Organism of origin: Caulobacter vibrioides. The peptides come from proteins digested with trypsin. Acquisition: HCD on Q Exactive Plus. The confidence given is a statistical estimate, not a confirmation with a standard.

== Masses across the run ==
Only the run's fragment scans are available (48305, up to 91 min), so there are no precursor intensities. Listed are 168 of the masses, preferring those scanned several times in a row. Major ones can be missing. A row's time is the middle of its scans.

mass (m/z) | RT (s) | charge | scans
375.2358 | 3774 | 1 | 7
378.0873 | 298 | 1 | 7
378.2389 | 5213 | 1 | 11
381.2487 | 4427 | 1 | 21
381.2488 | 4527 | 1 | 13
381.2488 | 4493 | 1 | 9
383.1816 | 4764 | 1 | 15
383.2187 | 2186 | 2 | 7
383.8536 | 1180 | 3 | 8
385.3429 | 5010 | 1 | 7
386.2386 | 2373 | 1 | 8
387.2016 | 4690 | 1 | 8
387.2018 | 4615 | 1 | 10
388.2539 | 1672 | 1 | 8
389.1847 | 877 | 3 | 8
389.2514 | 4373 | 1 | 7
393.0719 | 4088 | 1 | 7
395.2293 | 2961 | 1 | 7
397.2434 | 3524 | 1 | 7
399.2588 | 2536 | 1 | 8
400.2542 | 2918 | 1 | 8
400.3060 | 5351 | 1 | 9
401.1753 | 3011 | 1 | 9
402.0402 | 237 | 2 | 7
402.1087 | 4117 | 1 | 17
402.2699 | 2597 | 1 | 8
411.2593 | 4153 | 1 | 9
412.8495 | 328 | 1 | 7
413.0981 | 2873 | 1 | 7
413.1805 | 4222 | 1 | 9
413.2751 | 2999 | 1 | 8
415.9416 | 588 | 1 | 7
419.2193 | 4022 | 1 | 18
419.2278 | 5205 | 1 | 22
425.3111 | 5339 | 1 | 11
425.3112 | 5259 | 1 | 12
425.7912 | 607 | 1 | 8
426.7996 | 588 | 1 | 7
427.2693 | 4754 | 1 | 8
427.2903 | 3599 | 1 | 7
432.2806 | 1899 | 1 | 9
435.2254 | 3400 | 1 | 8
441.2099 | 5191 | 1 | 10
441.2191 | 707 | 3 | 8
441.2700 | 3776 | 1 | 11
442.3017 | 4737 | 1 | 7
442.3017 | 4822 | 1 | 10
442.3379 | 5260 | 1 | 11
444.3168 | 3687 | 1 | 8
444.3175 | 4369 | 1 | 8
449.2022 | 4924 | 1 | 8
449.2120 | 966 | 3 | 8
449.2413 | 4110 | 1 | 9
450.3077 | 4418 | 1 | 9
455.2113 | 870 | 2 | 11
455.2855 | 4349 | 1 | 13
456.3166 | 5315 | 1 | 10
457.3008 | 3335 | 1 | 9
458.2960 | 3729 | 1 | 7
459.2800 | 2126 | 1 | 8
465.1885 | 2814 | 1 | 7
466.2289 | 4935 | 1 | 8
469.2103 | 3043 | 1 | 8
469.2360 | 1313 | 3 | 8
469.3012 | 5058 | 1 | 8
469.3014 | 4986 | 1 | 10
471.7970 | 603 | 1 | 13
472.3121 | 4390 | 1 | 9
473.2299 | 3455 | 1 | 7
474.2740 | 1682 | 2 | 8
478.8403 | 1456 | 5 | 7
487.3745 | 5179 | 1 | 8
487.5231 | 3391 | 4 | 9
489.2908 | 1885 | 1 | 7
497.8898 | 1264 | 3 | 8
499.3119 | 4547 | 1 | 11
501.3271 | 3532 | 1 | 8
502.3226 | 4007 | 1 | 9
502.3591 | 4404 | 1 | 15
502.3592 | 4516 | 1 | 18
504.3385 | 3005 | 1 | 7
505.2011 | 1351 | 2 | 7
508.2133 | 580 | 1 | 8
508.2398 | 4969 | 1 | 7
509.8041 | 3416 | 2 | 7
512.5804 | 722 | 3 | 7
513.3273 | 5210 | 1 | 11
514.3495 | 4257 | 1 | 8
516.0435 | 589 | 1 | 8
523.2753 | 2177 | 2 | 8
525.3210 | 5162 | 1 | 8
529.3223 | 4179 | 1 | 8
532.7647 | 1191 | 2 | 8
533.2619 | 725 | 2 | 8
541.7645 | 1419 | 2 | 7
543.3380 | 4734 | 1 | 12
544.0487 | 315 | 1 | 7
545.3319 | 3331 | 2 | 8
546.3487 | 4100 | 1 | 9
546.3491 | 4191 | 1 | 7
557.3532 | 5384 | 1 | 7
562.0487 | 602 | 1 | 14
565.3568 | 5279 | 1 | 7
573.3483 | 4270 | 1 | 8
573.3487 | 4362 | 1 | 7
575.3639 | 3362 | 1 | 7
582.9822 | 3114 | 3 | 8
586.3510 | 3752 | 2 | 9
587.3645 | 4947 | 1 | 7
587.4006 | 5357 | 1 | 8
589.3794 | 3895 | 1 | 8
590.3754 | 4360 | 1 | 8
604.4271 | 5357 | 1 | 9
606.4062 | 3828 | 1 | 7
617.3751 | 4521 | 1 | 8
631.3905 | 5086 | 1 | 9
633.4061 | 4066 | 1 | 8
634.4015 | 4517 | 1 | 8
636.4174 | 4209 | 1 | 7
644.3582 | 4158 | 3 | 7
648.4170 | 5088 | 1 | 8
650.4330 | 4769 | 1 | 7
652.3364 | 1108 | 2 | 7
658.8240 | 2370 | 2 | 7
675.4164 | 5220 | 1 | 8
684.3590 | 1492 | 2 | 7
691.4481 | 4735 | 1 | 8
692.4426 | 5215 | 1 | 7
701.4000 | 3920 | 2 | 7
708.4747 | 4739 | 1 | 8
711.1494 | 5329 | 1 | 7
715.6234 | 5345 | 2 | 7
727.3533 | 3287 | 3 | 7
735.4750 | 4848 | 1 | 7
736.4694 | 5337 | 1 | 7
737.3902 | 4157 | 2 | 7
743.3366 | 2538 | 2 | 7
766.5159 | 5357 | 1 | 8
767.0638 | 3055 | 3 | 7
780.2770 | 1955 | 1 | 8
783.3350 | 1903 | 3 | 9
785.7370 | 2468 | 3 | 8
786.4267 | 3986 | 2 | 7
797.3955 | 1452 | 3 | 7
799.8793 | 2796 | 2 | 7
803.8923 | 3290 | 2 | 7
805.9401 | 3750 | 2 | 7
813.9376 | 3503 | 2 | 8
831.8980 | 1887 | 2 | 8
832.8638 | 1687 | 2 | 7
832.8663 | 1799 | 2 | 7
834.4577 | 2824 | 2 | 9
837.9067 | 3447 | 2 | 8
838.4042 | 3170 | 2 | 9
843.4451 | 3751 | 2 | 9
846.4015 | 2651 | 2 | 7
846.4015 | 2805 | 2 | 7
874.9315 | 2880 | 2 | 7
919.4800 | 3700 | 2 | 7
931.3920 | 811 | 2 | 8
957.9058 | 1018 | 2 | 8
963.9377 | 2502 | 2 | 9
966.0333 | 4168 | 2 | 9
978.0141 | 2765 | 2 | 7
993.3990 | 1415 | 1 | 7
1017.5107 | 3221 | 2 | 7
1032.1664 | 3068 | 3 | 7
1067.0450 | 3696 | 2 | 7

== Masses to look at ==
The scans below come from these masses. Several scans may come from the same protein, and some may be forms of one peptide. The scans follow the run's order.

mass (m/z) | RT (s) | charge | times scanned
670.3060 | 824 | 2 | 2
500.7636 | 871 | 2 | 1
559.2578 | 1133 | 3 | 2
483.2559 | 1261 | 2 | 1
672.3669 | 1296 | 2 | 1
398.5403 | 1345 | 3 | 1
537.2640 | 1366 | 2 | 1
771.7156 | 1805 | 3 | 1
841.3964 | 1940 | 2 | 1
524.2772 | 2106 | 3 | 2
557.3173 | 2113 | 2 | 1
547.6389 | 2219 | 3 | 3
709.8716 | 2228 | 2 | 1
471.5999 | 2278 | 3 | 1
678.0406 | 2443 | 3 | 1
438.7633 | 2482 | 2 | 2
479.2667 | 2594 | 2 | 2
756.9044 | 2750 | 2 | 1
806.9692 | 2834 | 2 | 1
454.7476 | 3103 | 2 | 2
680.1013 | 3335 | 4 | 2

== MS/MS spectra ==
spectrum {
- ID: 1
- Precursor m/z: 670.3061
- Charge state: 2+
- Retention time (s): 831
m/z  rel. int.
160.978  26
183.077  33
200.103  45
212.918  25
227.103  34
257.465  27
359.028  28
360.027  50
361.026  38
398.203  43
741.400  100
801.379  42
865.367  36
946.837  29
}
Proposed peptide: AQFQGM[Oxidation]TNEAAR
Reliability: 60%
Protein: D-alanyl-D-alanine serine-type carboxypeptidase CrbA (crbA, A0A0H3C8K5), if the peptide is right
Explained peaks: b(2)-NH3 (183.077), b(2) (200.103), y(8) (865.367)

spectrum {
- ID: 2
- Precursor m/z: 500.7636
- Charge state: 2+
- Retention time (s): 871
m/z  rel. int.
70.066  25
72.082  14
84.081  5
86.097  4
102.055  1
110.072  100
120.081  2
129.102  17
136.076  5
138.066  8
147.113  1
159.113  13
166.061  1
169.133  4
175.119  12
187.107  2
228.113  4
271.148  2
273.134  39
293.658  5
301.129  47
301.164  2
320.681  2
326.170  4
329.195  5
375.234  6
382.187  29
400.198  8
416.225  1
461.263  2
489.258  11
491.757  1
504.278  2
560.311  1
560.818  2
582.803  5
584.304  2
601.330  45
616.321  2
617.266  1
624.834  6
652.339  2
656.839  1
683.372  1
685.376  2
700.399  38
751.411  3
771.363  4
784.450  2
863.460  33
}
Proposed peptide: HYVPEVTR
Reliability: 99%
Protein: Mitochondrial-type Fe-S cluster assembly protein NFU (CCNA_00060, A0A0H3C5V1)
Explained peaks: immonium P (70.066), immonium V (72.082), immonium E (102.055), immonium H (110.072), immonium Y (136.076), y(1) (175.119), a(2) (273.134), b(2) (301.129), VPE internal (326.170), y(3) (375.234), b(3)-H2O (382.187), b(3) (400.198), precursor-H2O++ (491.757), y(4) (504.278), y(5)-NH3 (584.304), y(5) (601.330), y(6)-NH3 (683.372), y(6) (700.399), y(7) (863.460)

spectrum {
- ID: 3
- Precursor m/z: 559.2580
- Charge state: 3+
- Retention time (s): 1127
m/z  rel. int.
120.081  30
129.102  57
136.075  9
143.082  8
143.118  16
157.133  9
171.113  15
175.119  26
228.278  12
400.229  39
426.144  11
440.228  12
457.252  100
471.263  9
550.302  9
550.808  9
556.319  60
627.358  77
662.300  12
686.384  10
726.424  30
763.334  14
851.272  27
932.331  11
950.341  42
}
Proposed peptide: unidentified

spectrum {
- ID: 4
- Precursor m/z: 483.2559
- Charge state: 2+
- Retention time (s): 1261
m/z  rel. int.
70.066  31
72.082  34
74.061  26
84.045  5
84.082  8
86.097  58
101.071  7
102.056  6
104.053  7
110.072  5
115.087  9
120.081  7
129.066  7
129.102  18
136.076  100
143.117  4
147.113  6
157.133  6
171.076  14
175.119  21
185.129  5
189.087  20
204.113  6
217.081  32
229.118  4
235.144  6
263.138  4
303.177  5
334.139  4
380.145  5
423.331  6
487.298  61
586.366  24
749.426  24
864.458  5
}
Proposed peptide: TDYVAIQR
Reliability: 99%
Protein: Acyl-acyl carrier protein synthetase (CCNA_01807, A0A0H3C7G6)
Explained peaks: immonium V (72.082), a(1) (74.061), immonium Q-NH3 (84.045), immonium L/I (86.097), immonium Q (101.071), immonium Y (136.076), AI-CO internal (157.133), y(1) (175.119), AI internal (185.129), a(2) (189.087), b(2) (217.081), YV-CO internal (235.144), YV internal (263.138), y(2) (303.177), b(3) (380.145), y(4) (487.298), y(5) (586.366), y(6) (749.426), y(7) (864.458)

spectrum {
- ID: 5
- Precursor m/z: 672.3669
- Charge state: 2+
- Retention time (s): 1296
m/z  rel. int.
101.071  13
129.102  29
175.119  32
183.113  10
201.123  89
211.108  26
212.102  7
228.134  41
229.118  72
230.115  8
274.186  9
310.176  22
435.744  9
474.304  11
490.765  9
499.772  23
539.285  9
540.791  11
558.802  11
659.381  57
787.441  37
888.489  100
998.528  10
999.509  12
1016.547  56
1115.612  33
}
Proposed peptide: EVVQTQGQSLVR
Reliability: 99%
Protein: Poly(3-hydroxyalkanoate) polymerase (CCNA_01444, A0A0H3C9D4)
Explained peaks: immonium Q (101.071), y(1) (175.119), a(2) (201.123), b(2)-H2O (211.108), QT-H2O internal (212.102), VQ internal (228.134), b(2) (229.118), QT internal (230.115), y(2) (274.186), b(3)-H2O (310.176), y(8)-H2O++ (435.744), y(4) (474.304), y(9)-H2O++ (499.772), b(5)-H2O (539.285), y(6) (659.381), y(7) (787.441), y(8) (888.489), y(9)-H2O (998.528), y(9)-NH3 (999.509), y(9) (1016.547), y(10) (1115.612)

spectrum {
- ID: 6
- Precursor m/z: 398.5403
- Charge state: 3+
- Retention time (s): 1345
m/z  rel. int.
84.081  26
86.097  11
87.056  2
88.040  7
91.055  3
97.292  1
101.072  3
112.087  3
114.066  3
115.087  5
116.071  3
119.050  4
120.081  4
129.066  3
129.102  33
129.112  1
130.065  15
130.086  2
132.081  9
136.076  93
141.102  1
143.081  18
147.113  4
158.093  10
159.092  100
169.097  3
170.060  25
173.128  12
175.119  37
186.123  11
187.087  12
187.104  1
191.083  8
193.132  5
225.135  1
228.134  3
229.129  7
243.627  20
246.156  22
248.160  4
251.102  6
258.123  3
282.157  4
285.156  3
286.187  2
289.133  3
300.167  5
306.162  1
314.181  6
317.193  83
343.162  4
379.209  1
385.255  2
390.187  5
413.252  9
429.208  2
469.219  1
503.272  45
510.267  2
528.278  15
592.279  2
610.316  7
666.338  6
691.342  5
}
Proposed peptide: GKGAVDYWAAR
Reliability: 99%
Protein: Large ribosomal subunit protein uL16 (rplP, B8H4E1)
Explained peaks: immonium K-NH3 (84.081), immonium D (88.040), GA-CO internal (101.072), immonium R-NH3 (112.087), AA-CO internal (115.087), GA internal (129.066), immonium R (129.112), immonium Y (136.076), AA internal (143.081), y(1)-NH3 (158.093), immonium W (159.092), b(2)-NH3 (169.097), y(1) (175.119), b(2) (186.123), b(3)-H2O (225.135), GAV internal (228.134), y(2)-NH3 (229.129), y(4)-NH3++ (243.627), y(2) (246.156), WA internal (258.123), a(4) (286.187), y(3)-NH3 (300.167), b(4) (314.181), y(3) (317.193), GAVD internal (343.162), a(5) (385.255), b(5) (413.252), y(4) (503.272), b(6)-H2O (510.267), b(6) (528.278), y(5) (666.338), b(7) (691.342)

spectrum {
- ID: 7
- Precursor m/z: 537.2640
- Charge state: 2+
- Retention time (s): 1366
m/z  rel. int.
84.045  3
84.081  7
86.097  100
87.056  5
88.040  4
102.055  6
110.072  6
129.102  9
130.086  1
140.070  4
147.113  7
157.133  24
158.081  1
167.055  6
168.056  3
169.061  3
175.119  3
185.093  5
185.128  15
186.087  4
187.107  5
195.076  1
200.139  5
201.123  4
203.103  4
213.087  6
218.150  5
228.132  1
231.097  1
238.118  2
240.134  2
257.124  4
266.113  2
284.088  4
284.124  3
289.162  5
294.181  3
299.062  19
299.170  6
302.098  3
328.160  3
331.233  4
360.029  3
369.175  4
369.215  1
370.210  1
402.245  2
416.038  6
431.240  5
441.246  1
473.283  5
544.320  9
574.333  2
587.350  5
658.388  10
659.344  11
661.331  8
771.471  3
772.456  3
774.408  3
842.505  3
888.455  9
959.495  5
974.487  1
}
Proposed peptide: EGDIDAAIGGR
Reliability: 99%
Protein: Two-component response regulator protein (CCNA_01845, A0A0H3C8Y0)
Explained peaks: immonium E-H2O (84.045), immonium L/I (86.097), immonium D (88.040), a(1) (102.055), b(2)-H2O (169.061), y(1) (175.119), IGG internal (228.132), b(3)-H2O (284.088), y(3) (289.162), b(3) (302.098), y(4) (402.245), y(5) (473.283), y(6) (544.320), y(7) (659.344)
Another precursor seems to contribute: IANLTEHFK/2 at m/z 536.79, with y(1) (147.113), b(2) (185.128), y(2) (294.181), b(3) (299.170), y(3) (431.240), y(5) (661.331), y(7) (888.455), y(8) (959.495)

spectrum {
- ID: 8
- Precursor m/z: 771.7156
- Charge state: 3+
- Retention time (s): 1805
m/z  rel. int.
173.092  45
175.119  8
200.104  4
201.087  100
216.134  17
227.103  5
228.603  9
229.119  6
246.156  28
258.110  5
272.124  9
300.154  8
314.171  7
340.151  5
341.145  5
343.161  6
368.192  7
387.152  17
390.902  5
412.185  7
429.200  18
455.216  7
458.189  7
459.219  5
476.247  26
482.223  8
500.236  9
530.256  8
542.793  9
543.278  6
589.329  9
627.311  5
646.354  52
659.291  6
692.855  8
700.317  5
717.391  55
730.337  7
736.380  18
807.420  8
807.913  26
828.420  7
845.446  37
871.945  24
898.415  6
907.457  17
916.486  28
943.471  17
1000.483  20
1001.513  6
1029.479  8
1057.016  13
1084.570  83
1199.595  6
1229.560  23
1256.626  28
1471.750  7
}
Proposed peptide: AELDAAEAASKGDPAAQAGLTEAR
Reliability: 99%
Protein: Zinc ribbon domain protein (CCNA_02211, A0A0H3CA43)
Explained peaks: a(2) (173.092), y(1) (175.119), AQ internal (200.104), b(2) (201.087), SK internal (216.134), LD internal (229.119), y(2) (246.156), DAA internal (258.110), AAE internal (272.124), LDA internal (300.154), b(3) (314.171), GDPA internal (341.145), AAEA internal (343.161), PAAQ internal (368.192), DAAE internal (387.152), b(4) (429.200), y(4)-NH3 (459.219), y(4) (476.247), b(5)-H2O (482.223), b(5) (500.236), y(11)++ (542.793), y(5) (589.329), y(6) (646.354), y(14)++ (692.855), b(7) (700.317), y(7) (717.391), y(15)++ (736.380), y(17)++ (807.420), y(8)-NH3 (828.420), y(8) (845.446), y(18)++ (871.945), y(19)++ (907.457), y(9) (916.486), y(21)++ (1000.483), y(22)++ (1057.016), y(11) (1084.570), y(12) (1199.595), b(13) (1229.560), y(13) (1256.626), y(15) (1471.750)

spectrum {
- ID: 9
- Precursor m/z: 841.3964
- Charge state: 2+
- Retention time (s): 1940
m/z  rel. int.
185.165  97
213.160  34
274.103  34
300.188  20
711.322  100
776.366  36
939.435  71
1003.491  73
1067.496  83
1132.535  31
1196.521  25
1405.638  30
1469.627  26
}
Proposed peptide: LVSDAEGAVEGAGGM[Oxidation]FR
Reliability: 90%
Protein: D-alanyl-D-alanine serine-type carboxypeptidase CrbA (crbA, A0A0H3C8K5)
Explained peaks: a(2) (185.165), b(2) (213.160), SDA internal (274.103), b(3) (300.188), y(7) (711.322), y(8)-CH4SO (776.366), y(9) (939.435), y(11)-CH4SO (1003.491), y(11) (1067.496), y(12)-CH4SO (1132.535), y(12) (1196.521), y(15)-CH4SO (1405.638), y(15) (1469.627)

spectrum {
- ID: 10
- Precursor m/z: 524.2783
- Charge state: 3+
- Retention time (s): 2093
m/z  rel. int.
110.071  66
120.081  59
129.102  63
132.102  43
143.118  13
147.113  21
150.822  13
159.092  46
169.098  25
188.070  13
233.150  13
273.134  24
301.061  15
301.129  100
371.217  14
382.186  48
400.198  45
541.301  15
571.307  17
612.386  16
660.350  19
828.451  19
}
Proposed peptide: HYVPEVTRVEQTL
Reliability: 90%
Protein: Mitochondrial-type Fe-S cluster assembly protein NFU (CCNA_00060, A0A0H3C5V1)
Explained peaks: immonium H (110.071), y(1) (132.102), y(2) (233.150), a(2) (273.134), b(2) (301.129), b(3)-H2O (382.186), b(3) (400.198), b(9)++ (541.301), y(5)-H2O (571.307), y(7)-H2O (828.451)

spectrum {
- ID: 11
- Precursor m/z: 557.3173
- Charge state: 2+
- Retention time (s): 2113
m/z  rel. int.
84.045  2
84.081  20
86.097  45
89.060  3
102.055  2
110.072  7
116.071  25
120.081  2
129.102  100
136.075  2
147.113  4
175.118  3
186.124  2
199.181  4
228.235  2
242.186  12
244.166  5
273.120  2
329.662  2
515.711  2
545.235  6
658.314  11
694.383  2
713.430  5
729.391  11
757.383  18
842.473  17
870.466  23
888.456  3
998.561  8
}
Proposed peptide: RMPC[Carbamidomethyl]IVLKP
Reliability: 99%
Protein: D-alanyl-D-alanine serine-type carboxypeptidase CrbA (crbA, A0A0H3C8K5)
Explained peaks: immonium K-NH3 (84.081), immonium L/I (86.097), y(1) (116.071), LK internal (242.186), y(2) (244.166), b(4)++ (273.120), b(5)++ (329.662), b(4) (545.235), b(5) (658.314), a(6) (729.391), b(6) (757.383), a(7) (842.473), b(7) (870.466), b(8) (998.561)

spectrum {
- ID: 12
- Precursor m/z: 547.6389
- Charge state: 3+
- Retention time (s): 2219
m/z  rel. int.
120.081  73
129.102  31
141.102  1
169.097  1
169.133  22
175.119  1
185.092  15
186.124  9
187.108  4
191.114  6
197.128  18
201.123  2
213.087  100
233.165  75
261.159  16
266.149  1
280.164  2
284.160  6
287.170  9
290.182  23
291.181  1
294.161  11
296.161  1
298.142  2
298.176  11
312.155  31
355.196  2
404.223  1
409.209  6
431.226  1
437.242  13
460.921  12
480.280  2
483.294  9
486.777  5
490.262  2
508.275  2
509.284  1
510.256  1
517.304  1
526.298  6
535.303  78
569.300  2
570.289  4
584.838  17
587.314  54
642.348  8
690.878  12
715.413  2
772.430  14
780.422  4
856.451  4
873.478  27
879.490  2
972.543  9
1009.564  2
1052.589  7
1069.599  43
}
Proposed peptide: not identified

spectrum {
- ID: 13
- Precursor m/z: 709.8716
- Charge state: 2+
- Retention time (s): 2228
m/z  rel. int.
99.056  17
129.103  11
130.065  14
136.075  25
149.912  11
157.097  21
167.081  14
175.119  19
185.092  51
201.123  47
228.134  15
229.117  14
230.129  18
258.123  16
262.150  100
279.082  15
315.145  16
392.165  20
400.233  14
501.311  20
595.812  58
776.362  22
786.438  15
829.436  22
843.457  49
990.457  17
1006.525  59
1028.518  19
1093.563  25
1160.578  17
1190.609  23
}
Proposed peptide: VEPSYGGDLAGVVR
Reliability: 90%
Protein: DNA mismatch repair protein MutL (mutL, B8H173)
Explained peaks: GV-CO internal (129.103), immonium Y (136.075), GV internal (157.097), PS-H2O internal (167.081), y(1) (175.119), PS internal (185.092), a(2) (201.123), AGV internal (228.134), b(2) (229.117), y(5) (501.311), y(12)++ (595.812), y(8) (786.438), y(9) (843.457), y(10) (1006.525), y(11) (1093.563), y(12) (1190.609)

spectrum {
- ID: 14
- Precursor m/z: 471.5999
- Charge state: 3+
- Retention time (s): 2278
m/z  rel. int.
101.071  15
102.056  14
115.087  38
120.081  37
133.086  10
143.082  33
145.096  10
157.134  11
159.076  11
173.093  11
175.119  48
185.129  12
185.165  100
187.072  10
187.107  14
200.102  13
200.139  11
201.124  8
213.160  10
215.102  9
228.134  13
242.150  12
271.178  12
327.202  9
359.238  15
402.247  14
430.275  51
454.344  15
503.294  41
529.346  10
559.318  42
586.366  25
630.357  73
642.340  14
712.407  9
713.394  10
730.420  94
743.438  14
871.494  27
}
Proposed peptide: AAVTAQGAIAEAALR
Reliability: 99%
Protein: Poly(3-hydroxyalkanoate) polymerase (CCNA_01444, A0A0H3C9D4)
Explained peaks: immonium Q (101.071), immonium E (102.056), a(2) (115.087), b(2) (143.082), y(1) (175.119), b(3) (242.150), y(2)-NH3 (271.178), y(3) (359.238), y(4) (430.275), y(5) (559.318), y(6) (630.357), y(7) (743.438), y(9) (871.494)
Another precursor seems to contribute: VINLTGLGR/2 at m/z 471.79, with b(2) (213.160), b(3) (327.202), y(4) (402.247), y(5) (503.294), y(7) (730.420)

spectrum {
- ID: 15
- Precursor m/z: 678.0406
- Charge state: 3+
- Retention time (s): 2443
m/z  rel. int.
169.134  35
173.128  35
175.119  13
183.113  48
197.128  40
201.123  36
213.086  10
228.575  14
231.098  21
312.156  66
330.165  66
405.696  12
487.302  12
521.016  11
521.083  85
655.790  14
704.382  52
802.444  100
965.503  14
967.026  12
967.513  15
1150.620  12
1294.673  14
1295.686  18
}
Proposed peptide: VTEVPVLGSGKTDYVAIQR
Reliability: 99%
Protein: Acyl-acyl carrier protein synthetase (CCNA_01807, A0A0H3C7G6)
Explained peaks: VP-CO internal (169.134), a(2) (173.128), y(1) (175.119), b(2)-H2O (183.113), VP internal (197.128), b(2) (201.123), TE-H2O internal (213.086), TE internal (231.098), b(3)-H2O (312.156), b(3) (330.165), y(4) (487.302), y(13)++ (704.382), y(15)++ (802.444), y(8) (965.503), y(18)++ (967.026), y(10) (1150.620), y(12) (1294.673), y(12) isotope (1295.686)

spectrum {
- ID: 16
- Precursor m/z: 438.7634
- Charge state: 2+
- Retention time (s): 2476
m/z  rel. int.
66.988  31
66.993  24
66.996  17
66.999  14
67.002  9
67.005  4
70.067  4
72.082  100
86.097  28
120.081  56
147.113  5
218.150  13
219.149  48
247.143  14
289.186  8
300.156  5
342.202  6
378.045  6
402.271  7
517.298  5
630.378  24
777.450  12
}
Proposed peptide: VFLDLAAK
Reliability: 99%
Protein: ABM family monooxygenase (CCNA_02216, A0A0H3CA45)
Explained peaks: immonium V (72.082), immonium L/I (86.097), immonium F (120.081), y(1) (147.113), y(2) (218.150), a(2) (219.149), b(2) (247.143), y(3) (289.186), DLA internal (300.156), LDL internal (342.202), y(4) (402.271), y(5) (517.298), y(6) (630.378), y(7) (777.450)

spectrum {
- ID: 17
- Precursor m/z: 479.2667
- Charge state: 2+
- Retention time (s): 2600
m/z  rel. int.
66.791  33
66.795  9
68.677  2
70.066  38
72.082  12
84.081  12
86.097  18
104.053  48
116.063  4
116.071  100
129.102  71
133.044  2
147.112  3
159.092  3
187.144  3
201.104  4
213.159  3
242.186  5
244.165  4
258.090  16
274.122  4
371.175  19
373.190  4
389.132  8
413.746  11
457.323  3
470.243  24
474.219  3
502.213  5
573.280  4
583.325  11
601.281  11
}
Compared with scan 11, this peptide measures about 156.10 Da lighter. Shared peaks include scan 11's y(1) and y(2). Moved by the same mass: scan 11's b(4) to 389.132 (b(3) here), b(5) to 502.213 (b(4) here), b(6) to 601.281 (b(5) here).
Proposed peptide: MPC[Carbamidomethyl]IVLKP
Reliability: 98%
Protein: D-alanyl-D-alanine serine-type carboxypeptidase CrbA (crbA, A0A0H3C8K5)
Explained peaks: immonium P (70.066), immonium V (72.082), immonium K-NH3 (84.081), immonium L/I (86.097), immonium M (104.053), y(1) (116.071), immonium C(cam) (133.044), a(2) (201.104), IV internal (213.159), LK internal (242.186), y(2) (244.165), PC[Carbamidomethyl] internal (258.090), C[Carbamidomethyl]I internal (274.122), PC[Carbamidomethyl]I internal (371.175), C[Carbamidomethyl]IV internal (373.190), b(3) (389.132), y(7)++ (413.746), PC[Carbamidomethyl]IV internal (470.243), a(4) (474.219), b(4) (502.213), PC[Carbamidomethyl]IVL internal (583.325), b(5) (601.281)

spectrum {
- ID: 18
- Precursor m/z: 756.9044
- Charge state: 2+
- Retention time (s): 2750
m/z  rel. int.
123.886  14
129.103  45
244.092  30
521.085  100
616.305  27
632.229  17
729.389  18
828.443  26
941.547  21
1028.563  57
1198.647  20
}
Proposed peptide: DQAGLSIVLTENPR
Reliability: 90%
Protein: D-alanyl-D-alanine serine-type carboxypeptidase CrbA (crbA, A0A0H3C8K5)
Explained peaks: b(2) (244.092), y(5) (616.305), y(6) (729.389), y(7) (828.443), y(8) (941.547), y(9) (1028.563)

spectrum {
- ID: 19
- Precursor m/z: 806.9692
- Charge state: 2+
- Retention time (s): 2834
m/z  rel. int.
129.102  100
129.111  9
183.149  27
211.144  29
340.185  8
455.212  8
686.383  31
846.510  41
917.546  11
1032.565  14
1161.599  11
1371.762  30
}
Proposed peptide: LKPLEDAPGSFVLVK
Reliability: 90%
Protein: Poly(3-hydroxyalkanoate) polymerase (CCNA_01444, A0A0H3C9D4)
Explained peaks: y(1)-H2O (129.102), PL-CO internal (183.149), PL internal (211.144), PLE internal (340.185), PLED internal (455.212), y(13)++ (686.383), y(8) (846.510), y(9) (917.546), y(10) (1032.565), y(11) (1161.599), y(13) (1371.762)

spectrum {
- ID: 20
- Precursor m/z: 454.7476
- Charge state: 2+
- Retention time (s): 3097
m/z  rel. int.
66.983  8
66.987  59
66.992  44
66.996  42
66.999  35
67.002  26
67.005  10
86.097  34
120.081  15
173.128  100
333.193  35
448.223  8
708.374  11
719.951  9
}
Proposed peptide: SIFLDWK
Reliability: 95%
Protein: Orotidine 5'-phosphate decarboxylase (pyrF, B8GXJ5)
Explained peaks: immonium L/I (86.097), immonium F (120.081), a(2) (173.128), y(2) (333.193), y(3) (448.223), y(5) (708.374)

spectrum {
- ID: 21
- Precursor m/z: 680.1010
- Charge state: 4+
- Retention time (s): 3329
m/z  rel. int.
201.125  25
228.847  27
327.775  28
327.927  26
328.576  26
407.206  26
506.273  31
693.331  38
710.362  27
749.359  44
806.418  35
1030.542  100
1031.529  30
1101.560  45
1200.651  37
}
Proposed peptide: QADRPAALTPDPFHVAPALNEVMTR
Reliability: 90%
Protein: Poly(3-hydroxyalkanoate) polymerase (CCNA_01444, A0A0H3C9D4)
Explained peaks: y(3) (407.206), y(4) (506.273), b(7)-NH3 (693.331), b(7) (710.362), y(6) (749.359), b(8)-NH3 (806.418), y(9) (1030.542), y(19)-NH3++ (1031.529), y(10) (1101.560), y(11) (1200.651)

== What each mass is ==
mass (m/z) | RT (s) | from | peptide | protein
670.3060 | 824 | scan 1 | AQFQGM[Oxidation]TNEAAR (uncertain) | crbA, if the peptide is right
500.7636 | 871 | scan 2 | HYVPEVTR | Mitochondrial-type Fe-S cluster assembly protein NFU (A0A0H3C5V1)
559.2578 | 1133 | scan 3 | no label | -
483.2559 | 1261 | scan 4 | TDYVAIQR | Acyl-acyl carrier protein synthetase (A0A0H3C7G6)
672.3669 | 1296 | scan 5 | EVVQTQGQSLVR | Poly(3-hydroxyalkanoate) polymerase (A0A0H3C9D4)
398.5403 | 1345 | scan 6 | GKGAVDYWAAR | rplP
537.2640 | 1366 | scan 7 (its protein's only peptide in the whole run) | EGDIDAAIGGR | Two-component response regulator protein (A0A0H3C8Y0) (rests on one peptide)
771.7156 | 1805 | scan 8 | AELDAAEAASKGDPAAQAGLTEAR | Zinc ribbon domain protein (A0A0H3CA43)
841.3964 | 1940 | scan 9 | LVSDAEGAVEGAGGM[Oxidation]FR | crbA
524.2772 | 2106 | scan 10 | HYVPEVTRVEQTL | Mitochondrial-type Fe-S cluster assembly protein NFU (A0A0H3C5V1)
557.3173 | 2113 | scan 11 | RMPC[Carbamidomethyl]IVLKP | crbA
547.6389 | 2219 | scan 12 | no label | -
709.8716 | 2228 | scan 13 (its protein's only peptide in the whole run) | VEPSYGGDLAGVVR | mutL (rests on one peptide)
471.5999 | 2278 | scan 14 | AAVTAQGAIAEAALR | Poly(3-hydroxyalkanoate) polymerase (A0A0H3C9D4)
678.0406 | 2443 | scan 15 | VTEVPVLGSGKTDYVAIQR | Acyl-acyl carrier protein synthetase (A0A0H3C7G6)
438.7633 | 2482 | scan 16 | VFLDLAAK | ABM family monooxygenase (A0A0H3CA45)
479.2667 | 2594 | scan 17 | MPC[Carbamidomethyl]IVLKP | crbA
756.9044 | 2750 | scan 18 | DQAGLSIVLTENPR | crbA
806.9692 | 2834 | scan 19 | LKPLEDAPGSFVLVK | Poly(3-hydroxyalkanoate) polymerase (A0A0H3C9D4)
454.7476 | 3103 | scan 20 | SIFLDWK | pyrF
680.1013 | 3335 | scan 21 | QADRPAALTPDPFHVAPALNEVMTR | Poly(3-hydroxyalkanoate) polymerase (A0A0H3C9D4)

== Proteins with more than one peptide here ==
- Scans 2 and 10: 2 peptides of Mitochondrial-type Fe-S cluster assembly protein NFU (CCNA_00060, A0A0H3C5V1). These scans cover residues 178-190 of its 190 residues.
- Scans 4 and 15: 2 peptides of Acyl-acyl carrier protein synthetase (CCNA_01807, A0A0H3C7G6). These scans cover residues 490-508 of its 517 residues.
- Scans 5, 14, 19 and 21: 4 peptides of Poly(3-hydroxyalkanoate) polymerase (CCNA_01444, A0A0H3C9D4). These scans cover residues 97-136, 253-264 and 655-669 of its 672 residues.
- Scans 9, 11, 17 and 18: 4 peptides of D-alanyl-D-alanine serine-type carboxypeptidase CrbA (crbA, A0A0H3C8K5). These scans cover residues 336-349, 405-421 and 443-451 of its 451 residues. Scan 1 may belong here too.